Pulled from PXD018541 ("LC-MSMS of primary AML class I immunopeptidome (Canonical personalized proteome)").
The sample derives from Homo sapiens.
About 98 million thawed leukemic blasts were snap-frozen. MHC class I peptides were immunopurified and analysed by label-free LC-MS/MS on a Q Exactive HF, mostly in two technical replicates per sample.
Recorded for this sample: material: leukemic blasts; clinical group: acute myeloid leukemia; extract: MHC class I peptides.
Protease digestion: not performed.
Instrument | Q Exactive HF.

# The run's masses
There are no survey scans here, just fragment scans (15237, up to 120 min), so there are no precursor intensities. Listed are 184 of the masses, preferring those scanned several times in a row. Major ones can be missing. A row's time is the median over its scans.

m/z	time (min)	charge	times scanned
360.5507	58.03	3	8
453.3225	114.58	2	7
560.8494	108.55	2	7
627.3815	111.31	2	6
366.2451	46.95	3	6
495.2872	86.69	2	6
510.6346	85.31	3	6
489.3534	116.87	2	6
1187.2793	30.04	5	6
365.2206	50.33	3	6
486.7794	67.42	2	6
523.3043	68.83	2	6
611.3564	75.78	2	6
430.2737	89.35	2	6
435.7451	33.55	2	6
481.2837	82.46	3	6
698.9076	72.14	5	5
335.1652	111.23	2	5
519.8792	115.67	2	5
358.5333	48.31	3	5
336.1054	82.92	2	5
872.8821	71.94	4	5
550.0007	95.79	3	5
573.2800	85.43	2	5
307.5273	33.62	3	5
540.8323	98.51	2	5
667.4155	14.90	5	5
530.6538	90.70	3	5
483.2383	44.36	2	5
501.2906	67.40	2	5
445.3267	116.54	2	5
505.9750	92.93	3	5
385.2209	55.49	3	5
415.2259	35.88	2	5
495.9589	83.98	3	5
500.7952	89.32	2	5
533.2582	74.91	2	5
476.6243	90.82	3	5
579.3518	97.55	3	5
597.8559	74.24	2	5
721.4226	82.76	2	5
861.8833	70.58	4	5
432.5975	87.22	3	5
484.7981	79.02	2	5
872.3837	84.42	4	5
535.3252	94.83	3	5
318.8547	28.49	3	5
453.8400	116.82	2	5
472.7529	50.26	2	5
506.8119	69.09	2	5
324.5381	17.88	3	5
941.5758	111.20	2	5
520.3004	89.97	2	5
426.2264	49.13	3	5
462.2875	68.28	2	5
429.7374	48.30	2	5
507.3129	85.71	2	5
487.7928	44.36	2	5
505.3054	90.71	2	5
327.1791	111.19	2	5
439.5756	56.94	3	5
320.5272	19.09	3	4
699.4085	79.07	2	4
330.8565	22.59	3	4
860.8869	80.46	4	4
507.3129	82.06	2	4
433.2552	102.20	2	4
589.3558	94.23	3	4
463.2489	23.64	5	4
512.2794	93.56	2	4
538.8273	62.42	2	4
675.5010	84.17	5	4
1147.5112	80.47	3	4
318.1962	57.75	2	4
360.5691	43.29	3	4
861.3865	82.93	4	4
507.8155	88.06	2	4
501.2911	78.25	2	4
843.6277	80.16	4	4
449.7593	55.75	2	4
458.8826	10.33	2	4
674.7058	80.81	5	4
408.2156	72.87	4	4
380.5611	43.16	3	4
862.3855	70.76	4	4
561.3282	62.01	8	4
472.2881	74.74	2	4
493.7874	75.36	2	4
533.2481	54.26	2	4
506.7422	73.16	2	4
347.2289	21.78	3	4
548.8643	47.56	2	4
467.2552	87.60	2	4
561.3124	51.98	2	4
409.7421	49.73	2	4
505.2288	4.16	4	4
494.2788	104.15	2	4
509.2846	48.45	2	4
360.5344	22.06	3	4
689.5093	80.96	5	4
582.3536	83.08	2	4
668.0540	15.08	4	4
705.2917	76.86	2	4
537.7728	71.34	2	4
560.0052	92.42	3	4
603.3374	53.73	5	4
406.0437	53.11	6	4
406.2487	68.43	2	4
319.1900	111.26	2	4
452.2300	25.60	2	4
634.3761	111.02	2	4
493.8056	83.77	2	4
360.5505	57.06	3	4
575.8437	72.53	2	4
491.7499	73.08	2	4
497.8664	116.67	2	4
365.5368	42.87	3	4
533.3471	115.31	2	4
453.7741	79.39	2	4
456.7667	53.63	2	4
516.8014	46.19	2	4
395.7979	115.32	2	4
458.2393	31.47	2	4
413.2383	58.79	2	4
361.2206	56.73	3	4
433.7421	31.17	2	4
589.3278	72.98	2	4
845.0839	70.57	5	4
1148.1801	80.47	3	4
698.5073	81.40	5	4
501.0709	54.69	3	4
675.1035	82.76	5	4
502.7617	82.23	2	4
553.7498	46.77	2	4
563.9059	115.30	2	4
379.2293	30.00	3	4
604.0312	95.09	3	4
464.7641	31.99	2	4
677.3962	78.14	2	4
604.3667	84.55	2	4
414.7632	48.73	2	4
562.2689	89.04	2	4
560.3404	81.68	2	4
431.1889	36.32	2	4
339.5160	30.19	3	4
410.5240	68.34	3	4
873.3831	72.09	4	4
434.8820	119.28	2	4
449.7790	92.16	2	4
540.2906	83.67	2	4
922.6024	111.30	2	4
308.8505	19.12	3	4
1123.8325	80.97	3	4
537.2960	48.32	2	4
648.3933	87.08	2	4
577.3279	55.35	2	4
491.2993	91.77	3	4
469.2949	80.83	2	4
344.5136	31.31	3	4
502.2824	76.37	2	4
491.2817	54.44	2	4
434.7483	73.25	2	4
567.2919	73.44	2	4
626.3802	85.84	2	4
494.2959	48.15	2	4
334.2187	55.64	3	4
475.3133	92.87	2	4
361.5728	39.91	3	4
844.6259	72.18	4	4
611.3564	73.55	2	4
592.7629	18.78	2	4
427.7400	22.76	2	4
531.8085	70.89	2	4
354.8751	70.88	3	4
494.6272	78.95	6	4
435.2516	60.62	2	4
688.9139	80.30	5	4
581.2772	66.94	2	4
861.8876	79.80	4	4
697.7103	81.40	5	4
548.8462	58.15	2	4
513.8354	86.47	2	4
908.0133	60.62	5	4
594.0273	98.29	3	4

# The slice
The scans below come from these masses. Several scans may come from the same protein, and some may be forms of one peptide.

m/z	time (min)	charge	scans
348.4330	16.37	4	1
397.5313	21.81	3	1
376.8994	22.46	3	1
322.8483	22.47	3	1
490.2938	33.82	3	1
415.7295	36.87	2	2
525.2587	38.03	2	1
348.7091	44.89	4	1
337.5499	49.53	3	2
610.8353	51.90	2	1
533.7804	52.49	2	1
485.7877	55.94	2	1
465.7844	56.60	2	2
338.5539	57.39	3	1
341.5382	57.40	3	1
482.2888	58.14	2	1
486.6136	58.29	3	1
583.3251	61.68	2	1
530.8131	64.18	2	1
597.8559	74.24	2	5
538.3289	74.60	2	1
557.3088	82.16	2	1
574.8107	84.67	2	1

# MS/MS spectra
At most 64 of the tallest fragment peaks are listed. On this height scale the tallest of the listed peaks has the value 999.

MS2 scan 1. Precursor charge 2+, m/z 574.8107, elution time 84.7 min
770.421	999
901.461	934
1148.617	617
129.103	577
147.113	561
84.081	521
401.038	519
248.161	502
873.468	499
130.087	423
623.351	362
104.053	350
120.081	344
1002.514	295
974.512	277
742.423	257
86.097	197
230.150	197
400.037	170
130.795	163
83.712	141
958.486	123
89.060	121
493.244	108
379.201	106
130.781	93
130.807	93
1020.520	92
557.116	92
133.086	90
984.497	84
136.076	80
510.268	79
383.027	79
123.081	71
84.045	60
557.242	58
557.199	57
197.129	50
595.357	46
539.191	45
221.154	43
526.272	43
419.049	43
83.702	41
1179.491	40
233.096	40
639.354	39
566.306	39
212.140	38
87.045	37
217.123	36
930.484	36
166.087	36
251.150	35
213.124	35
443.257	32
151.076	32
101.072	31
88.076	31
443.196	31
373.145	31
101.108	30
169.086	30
Annotated peaks:
y1 +K 147.113
y2 +T 248.161
y3 +M 379.201
y4 +F 526.272
y5 +L 639.354
b4 510.268
b5 +L 623.351
b6 +F 770.421
b7 +M 901.461
b8 +T 1002.514
y1-18 129.103
y1-17 130.087
y2-18 230.150
b4-17 493.244
b8-18 984.497
a1 84.045
a2 197.129
a5 595.357
a6 742.423
a7 873.468
a8 974.512
p 1148.617
internal MT 233.096
imm K-17 84.081
imm L/I 86.097
imm Q 101.072
imm K 101.108
imm M 104.053
imm F 120.081
Peptide candidates:
1. (-17.03)-QIRELFMTK (confidence 99%)
Protein: Lysosomal-trafficking regulator (LYST, Q99698)

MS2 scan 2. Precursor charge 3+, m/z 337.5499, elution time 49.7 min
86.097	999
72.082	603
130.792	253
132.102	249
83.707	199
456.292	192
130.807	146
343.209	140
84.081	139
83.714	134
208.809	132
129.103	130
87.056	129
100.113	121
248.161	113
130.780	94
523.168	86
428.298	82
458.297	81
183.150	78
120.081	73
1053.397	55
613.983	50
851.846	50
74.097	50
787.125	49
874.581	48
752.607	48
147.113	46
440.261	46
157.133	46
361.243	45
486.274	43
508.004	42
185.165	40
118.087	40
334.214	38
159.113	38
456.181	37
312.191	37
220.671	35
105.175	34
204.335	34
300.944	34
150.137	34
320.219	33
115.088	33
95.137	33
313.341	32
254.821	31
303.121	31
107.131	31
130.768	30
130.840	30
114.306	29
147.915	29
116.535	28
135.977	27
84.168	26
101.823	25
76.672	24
Annotated peaks:
y1 +K 147.113
y2 +T 248.161
y3 +I 361.243
y4 +P 458.297
b3 +SVR 343.209
b4 +L 456.292
y1-18 129.103
a2 159.113
a4 428.298
internal PIT 312.191
imm V 72.082
imm K-17 84.081
imm L/I 86.097
Peptide candidates:
1. SVRLPPITK (confidence 99%)
Protein: WD repeat-containing protein 36 (WDR36, Q8NI36)

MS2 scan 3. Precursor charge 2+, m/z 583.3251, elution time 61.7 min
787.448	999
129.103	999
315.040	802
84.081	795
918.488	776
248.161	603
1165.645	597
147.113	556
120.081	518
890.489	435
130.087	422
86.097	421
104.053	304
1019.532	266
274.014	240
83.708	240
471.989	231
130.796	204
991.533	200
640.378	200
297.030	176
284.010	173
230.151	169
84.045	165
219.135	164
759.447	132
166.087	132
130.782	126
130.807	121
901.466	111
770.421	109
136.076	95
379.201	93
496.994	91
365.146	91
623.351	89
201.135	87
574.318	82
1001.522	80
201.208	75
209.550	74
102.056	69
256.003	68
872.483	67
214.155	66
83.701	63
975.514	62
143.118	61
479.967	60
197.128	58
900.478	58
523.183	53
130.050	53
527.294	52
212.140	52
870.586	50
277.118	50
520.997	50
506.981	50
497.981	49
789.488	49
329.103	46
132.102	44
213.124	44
Relative to scan 1, this peptide measures about 17.03 Da heavier. Shared peaks include scan 1's y1, y2 and y3. Moved by the same mass: that scan's b4 to 527.294, b5 to 640.378, b6 to 787.448, b7 to 918.488, b8 to 1019.532.
Annotated peaks:
y1 +K 147.113
y2 +T 248.161
y3 +M 379.201
b4 527.294
b5 +L 640.378
b6 +F 787.448
b7 +M 918.488
b8 +T 1019.532
y1-18 129.103
y1-17 130.087
y2-18 230.151
b5-17 623.351
b6-17 770.421
b7-18 900.478
b7-17 901.466
b8-18 1001.522
a2 214.155
a6 759.447
a7 890.489
p-18(2+) 574.318
p 1165.645
imm E-18 84.045
imm K-17 84.081
imm L/I 86.097
imm E 102.056
imm M 104.053
imm F 120.081
Peptide candidates:
1. QIRELFMTK (confidence 99%)
Protein: Lysosomal-trafficking regulator (LYST, Q99698)

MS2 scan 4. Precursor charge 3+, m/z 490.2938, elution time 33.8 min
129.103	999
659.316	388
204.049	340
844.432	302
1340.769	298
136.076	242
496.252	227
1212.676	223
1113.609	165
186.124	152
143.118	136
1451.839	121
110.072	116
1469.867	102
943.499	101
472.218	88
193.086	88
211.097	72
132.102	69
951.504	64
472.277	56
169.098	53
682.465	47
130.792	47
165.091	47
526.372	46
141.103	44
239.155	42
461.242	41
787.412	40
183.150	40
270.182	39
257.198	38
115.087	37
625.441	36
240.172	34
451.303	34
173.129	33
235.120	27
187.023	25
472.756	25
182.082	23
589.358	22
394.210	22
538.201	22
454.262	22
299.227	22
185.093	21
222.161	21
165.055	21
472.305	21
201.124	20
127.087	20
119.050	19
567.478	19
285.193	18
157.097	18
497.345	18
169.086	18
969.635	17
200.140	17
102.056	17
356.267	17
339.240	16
Annotated peaks:
y1 +Y 182.082
y4 +GTR 496.252
y5 +Y 659.316
y6 +K 787.412
y6(2+) 394.210
y7 +G 844.432
y8 +V 943.499
y10 +GI 1113.609
y11 +V 1212.676
y12 +K 1340.769
b2 +KK 257.198
b2(2+) 129.103
b3 +V 356.267
b5 +GI 526.372
b6 +V 625.441
b7 +G 682.465
b2-17 240.172
b3-17 339.240
internal VG 157.097
internal GK 186.124
internal VGI 270.182
internal KVG 285.193
imm Y 136.076
Peptide candidates:
1. KKVGIVGKYGTRY (confidence 99%)
Protein: Large ribosomal subunit protein eL43 (RPL37A, P61513)

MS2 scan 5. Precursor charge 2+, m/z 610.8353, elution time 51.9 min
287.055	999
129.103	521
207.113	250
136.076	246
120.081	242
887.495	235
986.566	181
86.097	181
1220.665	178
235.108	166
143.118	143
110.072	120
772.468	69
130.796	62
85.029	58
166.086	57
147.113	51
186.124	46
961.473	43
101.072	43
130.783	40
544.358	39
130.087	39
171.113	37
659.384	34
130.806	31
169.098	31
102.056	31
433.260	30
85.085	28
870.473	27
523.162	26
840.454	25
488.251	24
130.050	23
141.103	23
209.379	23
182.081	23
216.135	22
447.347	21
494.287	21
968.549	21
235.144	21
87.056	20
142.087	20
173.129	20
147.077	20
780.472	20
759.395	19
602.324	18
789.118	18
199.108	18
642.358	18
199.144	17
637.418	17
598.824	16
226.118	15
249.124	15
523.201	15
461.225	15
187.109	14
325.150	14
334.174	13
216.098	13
Annotated peaks:
y1 +K 147.113
y4 +RQL 544.358
y5 +D 659.384
y6 +L 772.468
y7 +D 887.495
y8 +V 986.566
b2 +AY 235.108
b3 +V 334.174
b8 961.473
y1-18 129.103
y1-17 130.087
y5-17 642.358
y7-17 870.473
y8-18 968.549
a2 207.113
p-17(2+) 602.324
p 1220.665
imm L/I 86.097
imm Q 101.072
imm Y 136.076
Peptide candidates:
1. AYVDLDRQLK (confidence 99%)
Protein: Protein Hook homolog 3 (HOOK3, Q86VS8)

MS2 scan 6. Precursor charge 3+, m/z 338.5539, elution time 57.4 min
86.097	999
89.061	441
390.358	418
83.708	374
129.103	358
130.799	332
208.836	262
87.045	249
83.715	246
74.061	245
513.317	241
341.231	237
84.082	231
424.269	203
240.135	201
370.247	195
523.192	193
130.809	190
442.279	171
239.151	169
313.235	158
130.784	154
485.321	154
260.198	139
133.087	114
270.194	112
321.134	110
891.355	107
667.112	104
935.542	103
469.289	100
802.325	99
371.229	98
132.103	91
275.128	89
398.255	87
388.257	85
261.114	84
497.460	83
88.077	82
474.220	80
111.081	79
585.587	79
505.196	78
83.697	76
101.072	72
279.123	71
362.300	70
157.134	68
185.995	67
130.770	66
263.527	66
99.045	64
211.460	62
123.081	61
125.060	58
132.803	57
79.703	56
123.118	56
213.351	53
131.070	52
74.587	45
Annotated peaks:
y1 +L 132.103
y2 +K 260.198
y3 +Q 388.257
b2 +RL 270.194
b3 +A 341.231
b4 +T 442.279
b5 +A 513.317
y3-18 370.247
y3-17 371.229
b4-18 424.269
a3 313.235
a5 485.321
imm T 74.061
imm K-17 84.082
imm L/I 86.097
imm Q 101.072
Peptide candidates:
1. RLATALQKL (confidence 99%)
Protein: Tropomyosin alpha-4 chain (TPM4, P67936) (or a close relative)

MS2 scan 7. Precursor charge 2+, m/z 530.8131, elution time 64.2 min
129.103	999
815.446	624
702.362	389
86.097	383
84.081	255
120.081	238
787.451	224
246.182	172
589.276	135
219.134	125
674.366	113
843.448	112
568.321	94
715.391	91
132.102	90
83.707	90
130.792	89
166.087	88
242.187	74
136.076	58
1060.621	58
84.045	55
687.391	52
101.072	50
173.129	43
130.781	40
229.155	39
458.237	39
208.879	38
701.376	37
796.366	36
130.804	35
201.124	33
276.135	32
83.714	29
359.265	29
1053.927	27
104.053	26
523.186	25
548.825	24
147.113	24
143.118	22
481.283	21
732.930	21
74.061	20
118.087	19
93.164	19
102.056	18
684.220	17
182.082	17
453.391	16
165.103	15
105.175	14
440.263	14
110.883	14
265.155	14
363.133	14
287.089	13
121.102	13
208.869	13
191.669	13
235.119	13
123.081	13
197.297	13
Annotated peaks:
y1 +V 118.087
y2 +K 246.182
y3 +L 359.265
b4 458.237
b5 +M 589.276
b6 +I 702.362
b7 +L 815.446
y2-17 229.155
a1 74.061
a6 674.366
a7 787.451
p 1060.621
imm E-18 84.045
imm K-17 84.081
imm L/I 86.097
imm E 102.056
imm M 104.053
Peptide candidates:
1. TRAEMILKV (confidence 99%)
Protein: Vacuolar protein sorting-associated protein 53 homolog (VPS53, Q5VIR6)

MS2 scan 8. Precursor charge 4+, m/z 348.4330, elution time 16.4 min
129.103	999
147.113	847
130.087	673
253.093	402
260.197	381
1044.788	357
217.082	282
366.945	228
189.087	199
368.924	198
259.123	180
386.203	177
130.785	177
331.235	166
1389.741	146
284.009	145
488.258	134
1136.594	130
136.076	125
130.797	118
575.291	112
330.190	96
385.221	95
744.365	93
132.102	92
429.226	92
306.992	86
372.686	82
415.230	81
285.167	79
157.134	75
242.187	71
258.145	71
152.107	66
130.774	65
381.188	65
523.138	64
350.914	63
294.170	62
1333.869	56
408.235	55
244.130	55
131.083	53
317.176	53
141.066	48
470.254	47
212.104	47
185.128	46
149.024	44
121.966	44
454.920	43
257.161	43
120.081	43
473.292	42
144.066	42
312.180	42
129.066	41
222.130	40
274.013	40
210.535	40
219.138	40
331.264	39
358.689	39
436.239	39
Annotated peaks:
y1 +K 147.113
b2 +KQ 257.161
b6 744.365
b6(2+) 372.686
b7(2+) +I 429.226
y1-18 129.103
y1-17 130.087
y2-17 258.145
y3-18 385.221
y3-17 386.203
y4-17(2+) 259.123
Peptide candidates:
1. KQRDSEIMQQK (confidence 90%)
Protein: Small EDRK-rich factor 2 (SERF2, P84101)

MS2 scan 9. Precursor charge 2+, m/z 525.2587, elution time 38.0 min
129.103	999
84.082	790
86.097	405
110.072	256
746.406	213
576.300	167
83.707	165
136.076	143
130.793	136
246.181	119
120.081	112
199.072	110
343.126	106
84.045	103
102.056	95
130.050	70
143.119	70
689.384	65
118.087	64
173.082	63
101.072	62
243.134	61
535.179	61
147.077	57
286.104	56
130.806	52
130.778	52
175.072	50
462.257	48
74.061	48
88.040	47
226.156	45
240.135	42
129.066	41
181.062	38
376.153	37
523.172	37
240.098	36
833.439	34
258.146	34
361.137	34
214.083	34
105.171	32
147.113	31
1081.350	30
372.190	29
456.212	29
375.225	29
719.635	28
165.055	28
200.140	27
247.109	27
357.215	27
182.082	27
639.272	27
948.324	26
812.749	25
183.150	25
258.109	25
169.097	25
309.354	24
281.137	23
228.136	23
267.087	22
Annotated peaks:
y1 +V 118.087
y2 +K 246.181
y3 +E 375.225
y4 +S 462.257
y5 +N 576.300
y6 +L 689.384
y7 +G 746.406
y8 +S 833.439
b1 +(+42.01)-S 130.050
b4 +SSG 361.137
y3-18 357.215
b2-18 199.072
b3-18 286.104
b4-18 343.126
b5-18 456.212
a1 102.056
internal SGL-18 240.135
internal SGL 258.146
internal SGLN 372.190
imm E-18 84.045
imm K-17 84.082
imm L/I 86.097
Peptide candidates:
1. (+42.01)-SSSGLNSEKV (confidence 99%)
Protein: Bleomycin hydrolase (BLMH, Q13867)

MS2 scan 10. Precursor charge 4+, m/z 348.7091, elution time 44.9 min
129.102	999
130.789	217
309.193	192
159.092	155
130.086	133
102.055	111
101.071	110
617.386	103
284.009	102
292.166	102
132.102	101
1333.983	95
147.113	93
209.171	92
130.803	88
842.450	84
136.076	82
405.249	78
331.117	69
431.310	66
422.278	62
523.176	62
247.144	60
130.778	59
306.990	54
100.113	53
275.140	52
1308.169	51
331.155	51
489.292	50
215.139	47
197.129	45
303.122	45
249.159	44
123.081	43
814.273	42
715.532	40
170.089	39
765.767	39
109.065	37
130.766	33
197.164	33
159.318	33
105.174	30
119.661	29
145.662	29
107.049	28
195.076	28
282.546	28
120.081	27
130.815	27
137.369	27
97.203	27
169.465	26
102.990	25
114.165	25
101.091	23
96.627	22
Annotated peaks:
y1 +K 147.113
y3 +RK 431.310
y4 +W 617.386
b2 +KY 292.166
b3 +I 405.249
y1-18 129.102
y1-17 130.086
b2-17 275.140
imm Q 101.071
imm E 102.055
imm Y 136.076
imm W 159.092
Peptide candidates:
1. KYIQELWRKK (confidence 99%)
Protein: Large ribosomal subunit protein eL15 (RPL15, P61313)

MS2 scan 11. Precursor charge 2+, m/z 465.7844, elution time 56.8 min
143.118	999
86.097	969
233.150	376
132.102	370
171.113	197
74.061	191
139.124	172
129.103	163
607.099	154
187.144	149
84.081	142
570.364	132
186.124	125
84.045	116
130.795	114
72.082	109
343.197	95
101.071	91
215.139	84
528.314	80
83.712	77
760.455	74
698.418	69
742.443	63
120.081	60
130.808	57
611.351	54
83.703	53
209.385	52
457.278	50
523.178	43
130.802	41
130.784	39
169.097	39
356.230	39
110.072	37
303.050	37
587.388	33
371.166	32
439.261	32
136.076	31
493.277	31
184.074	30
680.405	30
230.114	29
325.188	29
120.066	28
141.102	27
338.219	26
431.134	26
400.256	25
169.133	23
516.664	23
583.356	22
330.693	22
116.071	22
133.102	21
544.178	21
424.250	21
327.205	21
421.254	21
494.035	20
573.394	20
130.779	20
Annotated peaks:
y1 +I 132.102
y2 +T 233.150
y7 760.455
b2 +GL 171.113
b4 +GK 356.230
b5 +T 457.278
b6 +L 570.364
b7 +Q 698.418
y2-18 215.139
y3-18 343.197
y7-18 742.443
b4-18 338.219
b7-18 680.405
a2 143.118
internal GK 186.124
internal QT 230.114
internal LGKT 400.256
imm T 74.061
imm Q-17 84.045
imm K-17 84.081
imm L/I 86.097
imm Q 101.071
Peptide candidates:
1. GLGKTLQTI (confidence 50%)
2. GLGKTIQTI (confidence 50%)
Protein: SWI/SNF-related matrix-associated actin-dependent regulator of chromatin subfamily A member 2 (SMARCA2, P51531) (or a close relative)

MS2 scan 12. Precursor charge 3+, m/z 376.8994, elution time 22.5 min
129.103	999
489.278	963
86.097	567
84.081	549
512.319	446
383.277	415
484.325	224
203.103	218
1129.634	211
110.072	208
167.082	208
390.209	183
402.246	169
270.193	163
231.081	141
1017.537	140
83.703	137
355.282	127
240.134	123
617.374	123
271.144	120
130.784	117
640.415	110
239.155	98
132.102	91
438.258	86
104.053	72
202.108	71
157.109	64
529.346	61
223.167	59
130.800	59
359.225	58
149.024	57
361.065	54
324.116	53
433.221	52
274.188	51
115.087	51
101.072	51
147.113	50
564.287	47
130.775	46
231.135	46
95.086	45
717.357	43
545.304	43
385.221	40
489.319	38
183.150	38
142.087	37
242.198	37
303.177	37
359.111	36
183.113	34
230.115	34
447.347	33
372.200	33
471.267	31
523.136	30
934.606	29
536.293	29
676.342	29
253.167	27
Annotated peaks:
y2 +RV 274.188
y3 +Q 402.246
y4 +S 489.278
y5 +K 617.374
b2 +RL 270.193
b3 +L 383.277
b4 +E 512.319
b5 +K 640.415
y3-17 385.221
y4-18 471.267
b2-17 253.167
a2 242.198
a3 355.282
a4 484.325
internal SQR 372.200
imm K-17 84.081
imm L/I 86.097
imm Q 101.072
Peptide candidates:
1. RLLEKSQRV (confidence 98%)
Protein: DNA-directed RNA polymerase III subunit RPC3 (POLR3C, Q9BUI4)

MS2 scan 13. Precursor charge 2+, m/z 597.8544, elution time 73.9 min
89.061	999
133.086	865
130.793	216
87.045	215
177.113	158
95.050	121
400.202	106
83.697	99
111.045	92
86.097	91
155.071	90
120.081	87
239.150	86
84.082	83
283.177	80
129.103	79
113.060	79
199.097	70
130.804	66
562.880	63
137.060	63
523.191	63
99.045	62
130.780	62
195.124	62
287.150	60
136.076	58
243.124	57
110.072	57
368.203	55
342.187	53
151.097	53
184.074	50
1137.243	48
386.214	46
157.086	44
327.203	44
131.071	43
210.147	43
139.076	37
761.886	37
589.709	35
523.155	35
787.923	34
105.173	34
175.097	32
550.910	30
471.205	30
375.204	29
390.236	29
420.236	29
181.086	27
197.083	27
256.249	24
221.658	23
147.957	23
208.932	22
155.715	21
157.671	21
Annotated peaks: no assignments
Peptide candidates: not identified

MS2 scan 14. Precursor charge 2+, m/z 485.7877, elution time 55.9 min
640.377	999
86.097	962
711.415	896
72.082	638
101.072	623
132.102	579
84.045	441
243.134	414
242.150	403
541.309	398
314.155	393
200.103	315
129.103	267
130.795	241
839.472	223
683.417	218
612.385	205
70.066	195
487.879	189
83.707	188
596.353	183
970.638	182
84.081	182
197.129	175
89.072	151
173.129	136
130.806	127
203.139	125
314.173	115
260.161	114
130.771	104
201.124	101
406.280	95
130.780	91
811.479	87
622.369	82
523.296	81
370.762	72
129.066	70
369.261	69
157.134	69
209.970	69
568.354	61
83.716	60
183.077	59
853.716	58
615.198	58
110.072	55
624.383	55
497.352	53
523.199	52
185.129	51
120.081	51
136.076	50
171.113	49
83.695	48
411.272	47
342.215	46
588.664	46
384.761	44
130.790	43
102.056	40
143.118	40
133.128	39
Annotated peaks:
y1 +L 132.102
y2 +Q 260.161
b2 +AL 185.129
b3 +E 314.173
b5 +AR 541.309
b6 +V 640.377
b7 +A 711.415
b8 +Q 839.472
y2-18 242.150
y2-17 243.134
b5-18 523.296
b6-18 622.369
a2 157.134
a6 612.385
a7 683.417
a8 811.479
internal VA-28 143.118
internal VA 171.113
internal AQ 200.103
imm V 72.082
imm E-18 84.045
imm L/I 86.097
imm Q 101.072
imm E 102.056
Peptide candidates:
1. ALEARVAQL (confidence 98%)
Protein: Protein Atg16l2 (ATG16L2, Q8NAA4)

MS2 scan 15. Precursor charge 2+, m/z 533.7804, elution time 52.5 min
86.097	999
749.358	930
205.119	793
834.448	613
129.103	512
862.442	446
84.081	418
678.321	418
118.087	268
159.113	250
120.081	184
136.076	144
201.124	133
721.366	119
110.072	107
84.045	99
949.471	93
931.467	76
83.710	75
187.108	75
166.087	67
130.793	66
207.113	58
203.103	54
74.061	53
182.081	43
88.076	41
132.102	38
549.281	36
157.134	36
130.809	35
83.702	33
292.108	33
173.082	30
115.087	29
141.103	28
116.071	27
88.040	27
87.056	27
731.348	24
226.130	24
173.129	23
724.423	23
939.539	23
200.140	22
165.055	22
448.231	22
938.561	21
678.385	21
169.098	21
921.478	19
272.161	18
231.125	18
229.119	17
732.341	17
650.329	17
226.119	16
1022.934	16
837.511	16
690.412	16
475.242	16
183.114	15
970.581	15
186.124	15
Annotated peaks:
y1 +V 118.087
y2 +S 205.119
b3 +RQY 448.231
b4 +T 549.281
b5 +E 678.321
b6 +A 749.358
b7 +I 862.442
b8 +S 949.471
b8(2+) 475.242
y2-18 187.108
b6-18 731.348
b8-18 931.467
a5 650.329
a6 721.366
a7 834.448
a8 921.478
internal IS-28 173.129
internal IS-18 183.114
internal IS 201.124
internal AIS 272.161
imm T 74.061
imm E-18 84.045
imm L/I 86.097
imm Y 136.076
Peptide candidates:
1. RQYTEAISV (confidence 99%)
Protein: CCR4-NOT transcription complex subunit 10 (CNOT10, Q9H9A5)

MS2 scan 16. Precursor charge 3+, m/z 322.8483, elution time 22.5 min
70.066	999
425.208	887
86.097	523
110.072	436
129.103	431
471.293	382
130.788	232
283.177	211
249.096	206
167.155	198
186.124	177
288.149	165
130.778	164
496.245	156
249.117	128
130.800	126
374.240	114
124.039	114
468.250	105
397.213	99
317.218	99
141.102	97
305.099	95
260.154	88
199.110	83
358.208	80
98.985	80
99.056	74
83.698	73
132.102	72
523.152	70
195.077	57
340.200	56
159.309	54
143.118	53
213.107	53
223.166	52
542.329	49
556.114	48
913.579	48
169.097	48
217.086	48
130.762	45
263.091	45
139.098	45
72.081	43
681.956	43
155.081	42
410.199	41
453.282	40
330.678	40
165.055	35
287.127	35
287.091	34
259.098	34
Annotated peaks:
y1 +L 132.102
y3 +KG 317.218
y4 +G 374.240
y5 +P 471.293
y6 +A 542.329
y7(2+) +H 340.200
b2 +RM 288.149
b3 +H 425.208
b3(2+) 213.107
b4 +A 496.245
a2 260.154
a3 397.213
a4 468.250
internal AP-28 141.102
internal PG 155.081
internal AP 169.097
internal GK 186.124
internal PGK 283.177
imm P 70.066
imm L/I 86.097
imm H 110.072
Peptide candidates:
1. RMHAPGKGL (confidence 99%)
Protein: Small ribosomal subunit protein uS15 (RPS13, P62277)

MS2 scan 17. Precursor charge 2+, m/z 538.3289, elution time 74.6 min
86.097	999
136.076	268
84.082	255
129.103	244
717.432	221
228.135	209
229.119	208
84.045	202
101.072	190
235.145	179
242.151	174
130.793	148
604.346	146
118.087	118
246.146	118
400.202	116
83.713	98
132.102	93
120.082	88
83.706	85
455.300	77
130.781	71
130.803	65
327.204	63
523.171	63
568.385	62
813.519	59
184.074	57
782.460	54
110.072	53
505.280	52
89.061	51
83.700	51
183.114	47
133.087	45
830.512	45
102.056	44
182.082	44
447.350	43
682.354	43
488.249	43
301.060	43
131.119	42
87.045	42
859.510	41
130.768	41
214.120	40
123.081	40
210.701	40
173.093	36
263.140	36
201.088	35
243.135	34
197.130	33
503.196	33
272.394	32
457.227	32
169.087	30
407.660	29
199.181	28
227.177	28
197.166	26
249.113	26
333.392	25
Annotated peaks:
y1 +V 118.087
y2 +Q 246.146
y7 813.519
b2 +VY 263.140
b4 +KN 505.280
b5 +V 604.346
b6 +I 717.432
b7 +L 830.512
y2-18 228.135
y2-17 229.119
b4-17 488.249
a2 235.145
internal IL-28 199.181
internal NV 214.120
internal IL 227.177
internal LQ 242.151
internal NVI 327.204
internal KNVI 455.300
imm Q-17 84.045
imm K-17 84.082
imm L/I 86.097
imm Q 101.072
imm Y 136.076
Peptide candidates:
1. VYKNVILQV (confidence 99%)
Protein: GPI alpha-1,4-mannosyltransferase I, stabilizing subunit (PIGX, Q8TBF5)

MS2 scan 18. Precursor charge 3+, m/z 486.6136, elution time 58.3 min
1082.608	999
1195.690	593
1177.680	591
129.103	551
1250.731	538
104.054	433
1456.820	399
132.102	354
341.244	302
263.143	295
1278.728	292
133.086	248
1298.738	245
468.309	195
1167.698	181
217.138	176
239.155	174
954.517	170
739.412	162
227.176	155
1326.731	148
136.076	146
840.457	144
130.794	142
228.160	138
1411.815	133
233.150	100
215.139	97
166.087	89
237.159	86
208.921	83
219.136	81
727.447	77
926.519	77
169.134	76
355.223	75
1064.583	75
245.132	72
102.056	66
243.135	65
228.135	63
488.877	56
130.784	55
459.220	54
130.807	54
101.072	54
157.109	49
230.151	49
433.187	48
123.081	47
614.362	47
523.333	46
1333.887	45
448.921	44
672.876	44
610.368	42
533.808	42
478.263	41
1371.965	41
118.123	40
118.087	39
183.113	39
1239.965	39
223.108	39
Annotated peaks:
y1 +L 132.102
y2 +M 263.143
b8 954.517
b9 +K 1082.608
b10 +L 1195.690
b11 +M 1326.731
y2-18 245.132
b10-18 1177.680
a8 926.519
a10 1167.698
a11 1298.738
internal SNEK 459.220
imm E 102.056
imm M 104.054
Peptide candidates:
1. RPRLTSNEKLML (confidence 90%)
Protein: Trafficking protein particle complex subunit 4 (TRAPPC4, Q9Y296)

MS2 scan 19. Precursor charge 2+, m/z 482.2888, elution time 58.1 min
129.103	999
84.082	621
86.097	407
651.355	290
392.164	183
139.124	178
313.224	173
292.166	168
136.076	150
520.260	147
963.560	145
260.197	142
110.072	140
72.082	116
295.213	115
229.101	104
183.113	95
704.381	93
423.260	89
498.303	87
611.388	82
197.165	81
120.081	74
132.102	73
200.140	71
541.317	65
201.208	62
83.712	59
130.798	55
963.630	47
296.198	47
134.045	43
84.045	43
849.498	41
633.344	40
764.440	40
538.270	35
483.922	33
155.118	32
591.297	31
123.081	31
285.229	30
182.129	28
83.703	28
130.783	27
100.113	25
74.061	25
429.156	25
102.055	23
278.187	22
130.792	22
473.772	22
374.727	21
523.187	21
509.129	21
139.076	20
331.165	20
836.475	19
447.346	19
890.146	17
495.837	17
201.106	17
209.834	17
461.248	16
Annotated peaks:
y1 +I 132.102
y2 +K 260.197
y3 +Y 423.260
y5 +PM 651.355
y6 +I 764.440
b2 +KA 200.140
b3 +I 313.224
b5 +PM 541.317
b6 +Y 704.381
b2-18 182.129
b2-17 183.113
b3-18 295.213
b3-17 296.198
a3 285.229
p-17(2+) 473.772
internal PMY 392.164
internal PMYK 520.260
imm K-17 84.082
imm L/I 86.097
imm Y 136.076
Peptide candidates:
1. KAIPMYKI (confidence 99%)
Protein: V-type proton ATPase subunit E 1 (ATP6V1E1, P36543)

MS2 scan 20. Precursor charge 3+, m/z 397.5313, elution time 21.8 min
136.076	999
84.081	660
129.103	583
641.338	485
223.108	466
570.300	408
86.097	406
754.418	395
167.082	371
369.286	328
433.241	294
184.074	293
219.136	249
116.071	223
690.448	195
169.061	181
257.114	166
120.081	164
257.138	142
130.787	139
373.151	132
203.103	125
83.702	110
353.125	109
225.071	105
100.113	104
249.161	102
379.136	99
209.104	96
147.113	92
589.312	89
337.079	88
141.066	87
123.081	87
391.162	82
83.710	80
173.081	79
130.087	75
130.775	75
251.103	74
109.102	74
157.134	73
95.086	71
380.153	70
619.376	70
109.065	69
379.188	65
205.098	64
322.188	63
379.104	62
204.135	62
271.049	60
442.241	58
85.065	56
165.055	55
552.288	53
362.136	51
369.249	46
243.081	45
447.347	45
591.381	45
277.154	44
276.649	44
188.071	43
Annotated peaks:
y1 +K 147.113
y2 +G 204.135
y4 +TQ 433.241
y5 +H 570.300
y6 +A 641.338
y7 +L 754.418
y1-18 129.103
y1-17 130.087
y5-18 552.288
y5-18(2+) 276.649
b2-18 169.061
internal LAH 322.188
imm K-17 84.081
imm L/I 86.097
imm Y 136.076
Peptide candidates:
1. EGSYLAHTQGK (confidence 99%)
Protein: Splicing factor 3A subunit 2 (SF3A2, Q15428)

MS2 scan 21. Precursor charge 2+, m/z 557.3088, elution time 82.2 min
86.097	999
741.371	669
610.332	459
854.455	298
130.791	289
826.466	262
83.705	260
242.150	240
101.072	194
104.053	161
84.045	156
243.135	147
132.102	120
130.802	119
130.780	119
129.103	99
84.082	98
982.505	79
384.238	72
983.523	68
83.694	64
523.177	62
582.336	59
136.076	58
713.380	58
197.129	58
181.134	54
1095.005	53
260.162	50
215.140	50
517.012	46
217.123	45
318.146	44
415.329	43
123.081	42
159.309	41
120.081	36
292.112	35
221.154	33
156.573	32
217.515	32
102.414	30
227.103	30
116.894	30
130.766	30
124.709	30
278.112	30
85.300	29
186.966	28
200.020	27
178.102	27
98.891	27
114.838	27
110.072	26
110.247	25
Annotated peaks:
y1 +I 132.102
y2 +Q 260.162
b3 +RLN 384.238
b5 +PE 610.332
b6 +M 741.371
b7 +L 854.455
b8 +Q 982.505
y2-18 242.150
y2-17 243.135
a5 582.336
a6 713.380
a7 826.466
internal PE 227.103
imm E-18 84.045
imm L/I 86.097
imm Q 101.072
imm M 104.053
Peptide candidates:
1. RLNPEMLQI (confidence 90%)
Protein: Transformation/transcription domain-associated protein (TRRAP, Q9Y4A5)

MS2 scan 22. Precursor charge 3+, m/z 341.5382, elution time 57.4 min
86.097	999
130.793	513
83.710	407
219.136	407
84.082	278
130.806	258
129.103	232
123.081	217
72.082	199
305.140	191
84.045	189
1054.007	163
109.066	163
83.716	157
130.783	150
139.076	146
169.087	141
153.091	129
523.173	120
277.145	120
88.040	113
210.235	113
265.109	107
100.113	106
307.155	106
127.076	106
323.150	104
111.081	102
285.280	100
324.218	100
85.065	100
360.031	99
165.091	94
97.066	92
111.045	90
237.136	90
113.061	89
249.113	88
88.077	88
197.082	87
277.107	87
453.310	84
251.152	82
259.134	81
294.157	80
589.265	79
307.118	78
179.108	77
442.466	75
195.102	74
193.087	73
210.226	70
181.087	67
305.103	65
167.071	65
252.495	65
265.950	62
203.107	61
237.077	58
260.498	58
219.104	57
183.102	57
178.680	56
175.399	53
Annotated peaks: no assignments
Peptide candidates: unassigned

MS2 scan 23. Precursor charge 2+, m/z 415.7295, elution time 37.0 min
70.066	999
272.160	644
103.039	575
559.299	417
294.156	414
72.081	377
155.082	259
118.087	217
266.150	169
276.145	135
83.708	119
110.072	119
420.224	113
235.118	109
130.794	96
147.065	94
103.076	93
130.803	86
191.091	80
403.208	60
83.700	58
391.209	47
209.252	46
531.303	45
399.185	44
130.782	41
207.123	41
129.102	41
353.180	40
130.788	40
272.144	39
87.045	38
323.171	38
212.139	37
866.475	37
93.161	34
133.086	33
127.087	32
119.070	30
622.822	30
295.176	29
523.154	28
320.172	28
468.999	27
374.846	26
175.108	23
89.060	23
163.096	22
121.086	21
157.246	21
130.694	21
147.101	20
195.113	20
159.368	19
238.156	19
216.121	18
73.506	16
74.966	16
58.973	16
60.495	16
Annotated peaks:
y1 +V 118.087
y2 +G 175.108
y3 +P 272.160
b3 +GVH 294.156
b4 +P 391.209
b6 +PA 559.299
b3-18 276.145
a2 129.102
a6 531.303
internal PG-28 127.087
internal PG 155.082
internal PP 195.113
internal HP-28 207.123
internal HP 235.118
internal PPA 266.150
internal PAPG 323.171
internal HPPA 403.208
internal PPAPG 420.224
imm P 70.066
imm V 72.081
imm H 110.072
Peptide candidates:
1. GVHPPAPGV (confidence 98%)
Protein: Splicing factor 3A subunit 2 (SF3A2, Q15428)

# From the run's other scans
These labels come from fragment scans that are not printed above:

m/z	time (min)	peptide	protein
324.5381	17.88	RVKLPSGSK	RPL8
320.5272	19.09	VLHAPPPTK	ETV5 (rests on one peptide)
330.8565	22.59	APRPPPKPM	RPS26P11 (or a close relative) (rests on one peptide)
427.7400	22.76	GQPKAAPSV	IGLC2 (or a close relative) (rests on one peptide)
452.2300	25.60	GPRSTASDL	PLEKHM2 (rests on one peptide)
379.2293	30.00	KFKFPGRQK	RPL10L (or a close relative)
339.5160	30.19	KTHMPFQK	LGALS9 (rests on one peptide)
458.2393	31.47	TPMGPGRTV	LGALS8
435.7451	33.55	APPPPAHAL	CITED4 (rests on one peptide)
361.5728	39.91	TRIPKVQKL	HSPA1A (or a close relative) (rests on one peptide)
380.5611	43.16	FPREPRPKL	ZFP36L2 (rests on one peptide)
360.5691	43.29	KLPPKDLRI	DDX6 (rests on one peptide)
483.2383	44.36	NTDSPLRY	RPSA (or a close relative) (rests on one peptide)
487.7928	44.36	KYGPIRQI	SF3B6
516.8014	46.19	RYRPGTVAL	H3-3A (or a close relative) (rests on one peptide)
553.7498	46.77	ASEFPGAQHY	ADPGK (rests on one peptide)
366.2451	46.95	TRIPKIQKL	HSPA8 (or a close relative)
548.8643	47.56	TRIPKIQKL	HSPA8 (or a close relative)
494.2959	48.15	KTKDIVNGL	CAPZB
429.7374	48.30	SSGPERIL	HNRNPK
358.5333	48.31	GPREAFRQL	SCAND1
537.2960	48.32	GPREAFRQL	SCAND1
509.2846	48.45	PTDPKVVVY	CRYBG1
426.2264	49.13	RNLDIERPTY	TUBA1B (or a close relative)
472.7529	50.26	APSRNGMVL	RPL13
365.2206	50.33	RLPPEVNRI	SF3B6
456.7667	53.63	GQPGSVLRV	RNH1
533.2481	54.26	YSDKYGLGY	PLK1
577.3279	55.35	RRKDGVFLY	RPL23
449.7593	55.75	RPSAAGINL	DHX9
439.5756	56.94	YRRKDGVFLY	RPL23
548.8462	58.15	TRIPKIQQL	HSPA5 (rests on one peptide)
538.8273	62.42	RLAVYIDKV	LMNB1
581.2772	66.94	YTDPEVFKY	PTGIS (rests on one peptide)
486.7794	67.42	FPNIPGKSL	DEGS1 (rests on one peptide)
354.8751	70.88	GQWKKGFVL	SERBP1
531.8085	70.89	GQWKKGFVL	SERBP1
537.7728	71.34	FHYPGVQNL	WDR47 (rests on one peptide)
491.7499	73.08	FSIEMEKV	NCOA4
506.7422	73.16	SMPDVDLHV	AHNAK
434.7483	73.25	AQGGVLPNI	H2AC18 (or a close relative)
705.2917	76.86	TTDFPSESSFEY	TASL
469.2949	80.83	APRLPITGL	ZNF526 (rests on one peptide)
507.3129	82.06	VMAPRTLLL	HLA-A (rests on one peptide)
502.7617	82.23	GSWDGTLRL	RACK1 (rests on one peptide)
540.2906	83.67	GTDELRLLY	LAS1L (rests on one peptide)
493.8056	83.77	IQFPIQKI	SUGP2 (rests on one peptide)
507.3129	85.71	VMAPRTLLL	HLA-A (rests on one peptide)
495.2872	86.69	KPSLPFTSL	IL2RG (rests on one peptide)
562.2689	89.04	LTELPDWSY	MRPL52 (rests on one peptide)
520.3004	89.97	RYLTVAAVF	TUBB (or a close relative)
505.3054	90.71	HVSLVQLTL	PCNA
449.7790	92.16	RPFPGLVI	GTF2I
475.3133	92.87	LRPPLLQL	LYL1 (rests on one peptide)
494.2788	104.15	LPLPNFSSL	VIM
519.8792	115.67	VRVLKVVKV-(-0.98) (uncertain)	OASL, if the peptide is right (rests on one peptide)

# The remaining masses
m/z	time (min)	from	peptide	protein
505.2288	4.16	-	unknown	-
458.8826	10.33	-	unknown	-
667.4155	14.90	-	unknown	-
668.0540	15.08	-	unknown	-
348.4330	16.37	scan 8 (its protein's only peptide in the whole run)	KQRDSEIMQQK	SERF2 (rests on one peptide)
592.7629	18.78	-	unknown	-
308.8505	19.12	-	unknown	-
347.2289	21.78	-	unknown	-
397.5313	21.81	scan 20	EGSYLAHTQGK	SF3A2
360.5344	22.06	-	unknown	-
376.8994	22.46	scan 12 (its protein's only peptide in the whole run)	RLLEKSQRV	POLR3C (rests on one peptide)
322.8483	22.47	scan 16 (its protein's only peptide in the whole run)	RMHAPGKGL	RPS13 (rests on one peptide)
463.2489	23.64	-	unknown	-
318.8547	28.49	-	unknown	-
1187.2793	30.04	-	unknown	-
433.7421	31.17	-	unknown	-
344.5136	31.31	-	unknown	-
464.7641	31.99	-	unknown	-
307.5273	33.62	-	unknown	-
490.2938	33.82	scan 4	KKVGIVGKYGTRY	RPL37A
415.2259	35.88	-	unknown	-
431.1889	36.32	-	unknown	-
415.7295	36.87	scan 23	GVHPPAPGV	SF3A2
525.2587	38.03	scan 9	(+42.01)-SSSGLNSEKV	BLMH
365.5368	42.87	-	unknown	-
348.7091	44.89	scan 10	KYIQELWRKK	RPL15
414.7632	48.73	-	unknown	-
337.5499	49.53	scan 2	SVRLPPITK	WDR36
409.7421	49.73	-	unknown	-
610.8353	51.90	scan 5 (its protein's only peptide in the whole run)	AYVDLDRQLK	HOOK3 (rests on one peptide)
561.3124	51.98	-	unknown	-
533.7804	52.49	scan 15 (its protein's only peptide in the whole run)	RQYTEAISV	CNOT10 (rests on one peptide)
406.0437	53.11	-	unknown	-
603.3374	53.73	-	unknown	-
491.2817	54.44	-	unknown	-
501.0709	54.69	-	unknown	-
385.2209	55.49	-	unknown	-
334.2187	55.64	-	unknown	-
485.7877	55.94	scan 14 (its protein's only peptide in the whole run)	ALEARVAQL	ATG16L2 (rests on one peptide)
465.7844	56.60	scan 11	GLGKTLQTI (I or L uncertain)	SMARCA2 (or a close relative)
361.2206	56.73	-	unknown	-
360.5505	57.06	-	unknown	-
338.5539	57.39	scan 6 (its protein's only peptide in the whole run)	RLATALQKL	TPM4 (or a close relative) (rests on one peptide)
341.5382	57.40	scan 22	unknown	-
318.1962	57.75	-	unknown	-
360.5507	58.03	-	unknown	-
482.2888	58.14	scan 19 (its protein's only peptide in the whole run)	KAIPMYKI	ATP6V1E1 (rests on one peptide)
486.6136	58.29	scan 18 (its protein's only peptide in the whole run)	RPRLTSNEKLML	TRAPPC4 (rests on one peptide)
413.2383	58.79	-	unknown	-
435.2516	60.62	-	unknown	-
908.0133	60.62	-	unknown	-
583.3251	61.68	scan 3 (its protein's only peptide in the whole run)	QIRELFMTK	LYST (rests on one peptide)
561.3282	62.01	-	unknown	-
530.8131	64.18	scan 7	TRAEMILKV	VPS53
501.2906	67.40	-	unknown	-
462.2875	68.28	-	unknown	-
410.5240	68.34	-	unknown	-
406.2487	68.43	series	likely a PEG-type polymer or detergent, in a series with steps of C2H4O	-
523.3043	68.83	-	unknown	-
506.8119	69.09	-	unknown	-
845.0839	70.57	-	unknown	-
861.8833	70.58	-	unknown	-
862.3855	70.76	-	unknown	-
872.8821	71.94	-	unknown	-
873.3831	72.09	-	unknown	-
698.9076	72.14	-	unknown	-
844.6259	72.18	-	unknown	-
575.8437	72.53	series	likely a PEG-type polymer or detergent, in a series with steps of C2H4O	-
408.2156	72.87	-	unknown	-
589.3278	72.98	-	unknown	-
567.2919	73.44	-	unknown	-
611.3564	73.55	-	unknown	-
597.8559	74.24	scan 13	likely a PEG-type polymer or detergent, in a series with steps of C2H4O	-
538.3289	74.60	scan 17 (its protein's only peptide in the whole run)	VYKNVILQV	PIGX (rests on one peptide)
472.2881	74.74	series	likely a PEG-type polymer or detergent, in a series with steps of C2H4O	-
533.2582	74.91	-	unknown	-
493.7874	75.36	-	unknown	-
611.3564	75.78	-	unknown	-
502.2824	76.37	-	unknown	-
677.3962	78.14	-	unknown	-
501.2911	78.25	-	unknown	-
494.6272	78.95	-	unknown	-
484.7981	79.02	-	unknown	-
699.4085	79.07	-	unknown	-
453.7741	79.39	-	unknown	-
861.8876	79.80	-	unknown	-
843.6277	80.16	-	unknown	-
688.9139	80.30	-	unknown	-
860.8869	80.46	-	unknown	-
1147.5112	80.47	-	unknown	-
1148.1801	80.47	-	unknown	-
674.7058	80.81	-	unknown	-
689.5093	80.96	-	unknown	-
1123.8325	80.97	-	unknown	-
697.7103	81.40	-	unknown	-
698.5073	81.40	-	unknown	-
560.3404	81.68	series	likely a PEG-type polymer or detergent, in a series with steps of C2H4O	-
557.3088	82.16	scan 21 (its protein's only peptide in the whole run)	RLNPEMLQI	TRRAP (rests on one peptide)
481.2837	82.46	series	likely a PEG-type polymer or detergent, in a series with steps of C2H4O	-
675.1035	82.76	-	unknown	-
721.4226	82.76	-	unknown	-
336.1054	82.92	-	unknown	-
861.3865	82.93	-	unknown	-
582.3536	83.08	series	likely a PEG-type polymer or detergent, in a series with steps of C2H4O	-
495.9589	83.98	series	likely a PEG-type polymer or detergent, in a series with steps of C2H4O	-
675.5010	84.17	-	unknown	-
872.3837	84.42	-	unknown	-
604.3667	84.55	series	likely a PEG-type polymer or detergent, in a series with steps of C2H4O	-
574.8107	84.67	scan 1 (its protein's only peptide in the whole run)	(-17.03)-QIRELFMTK	LYST (rests on one peptide)
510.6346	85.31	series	likely a PEG-type polymer or detergent, in a series with steps of C2H4O	-
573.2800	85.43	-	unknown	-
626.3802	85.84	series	likely a PEG-type polymer or detergent, in a series with steps of C2H4O	-
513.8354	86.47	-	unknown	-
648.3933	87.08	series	likely a PEG-type polymer or detergent, in a series with steps of C2H4O	-
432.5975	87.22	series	likely a PEG-type polymer or detergent, in a series with steps of C2H4O	-
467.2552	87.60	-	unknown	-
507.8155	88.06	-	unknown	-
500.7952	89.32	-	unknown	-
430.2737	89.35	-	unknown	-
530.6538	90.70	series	likely a PEG-type polymer or detergent, in a series with steps of C2H4O	-
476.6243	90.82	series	likely a PEG-type polymer or detergent, in a series with steps of C2H4O	-
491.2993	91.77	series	likely a PEG-type polymer or detergent, in a series with steps of C2H4O	-
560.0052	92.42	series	likely a PEG-type polymer or detergent, in a series with steps of C2H4O	-
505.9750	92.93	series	likely a PEG-type polymer or detergent, in a series with steps of C2H4O	-
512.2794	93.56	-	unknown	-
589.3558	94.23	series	likely a PEG-type polymer or detergent, in a series with steps of C2H4O	-
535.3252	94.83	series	likely a PEG-type polymer or detergent, in a series with steps of C2H4O	-
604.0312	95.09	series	likely a PEG-type polymer or detergent, in a series with steps of C2H4O	-
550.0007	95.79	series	likely a PEG-type polymer or detergent, in a series with steps of C2H4O	-
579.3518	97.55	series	likely a PEG-type polymer or detergent, in a series with steps of C2H4O	-
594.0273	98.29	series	likely a PEG-type polymer or detergent, in a series with steps of C2H4O	-
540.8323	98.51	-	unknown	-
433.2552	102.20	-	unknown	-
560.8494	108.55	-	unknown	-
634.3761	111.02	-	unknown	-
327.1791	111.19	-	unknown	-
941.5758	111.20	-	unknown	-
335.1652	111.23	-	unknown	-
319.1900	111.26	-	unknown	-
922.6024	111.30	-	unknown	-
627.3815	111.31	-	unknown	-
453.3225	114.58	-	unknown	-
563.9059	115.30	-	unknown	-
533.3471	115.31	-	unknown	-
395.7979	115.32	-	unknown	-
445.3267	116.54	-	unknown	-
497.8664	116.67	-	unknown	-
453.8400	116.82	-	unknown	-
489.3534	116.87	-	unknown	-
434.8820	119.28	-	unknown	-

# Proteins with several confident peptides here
- Scans 20 and 23: 2 peptides of Splicing factor 3A subunit 2 (SF3A2, Q15428). These scans cover residues 66-76 and 300-308 of its 464 residues.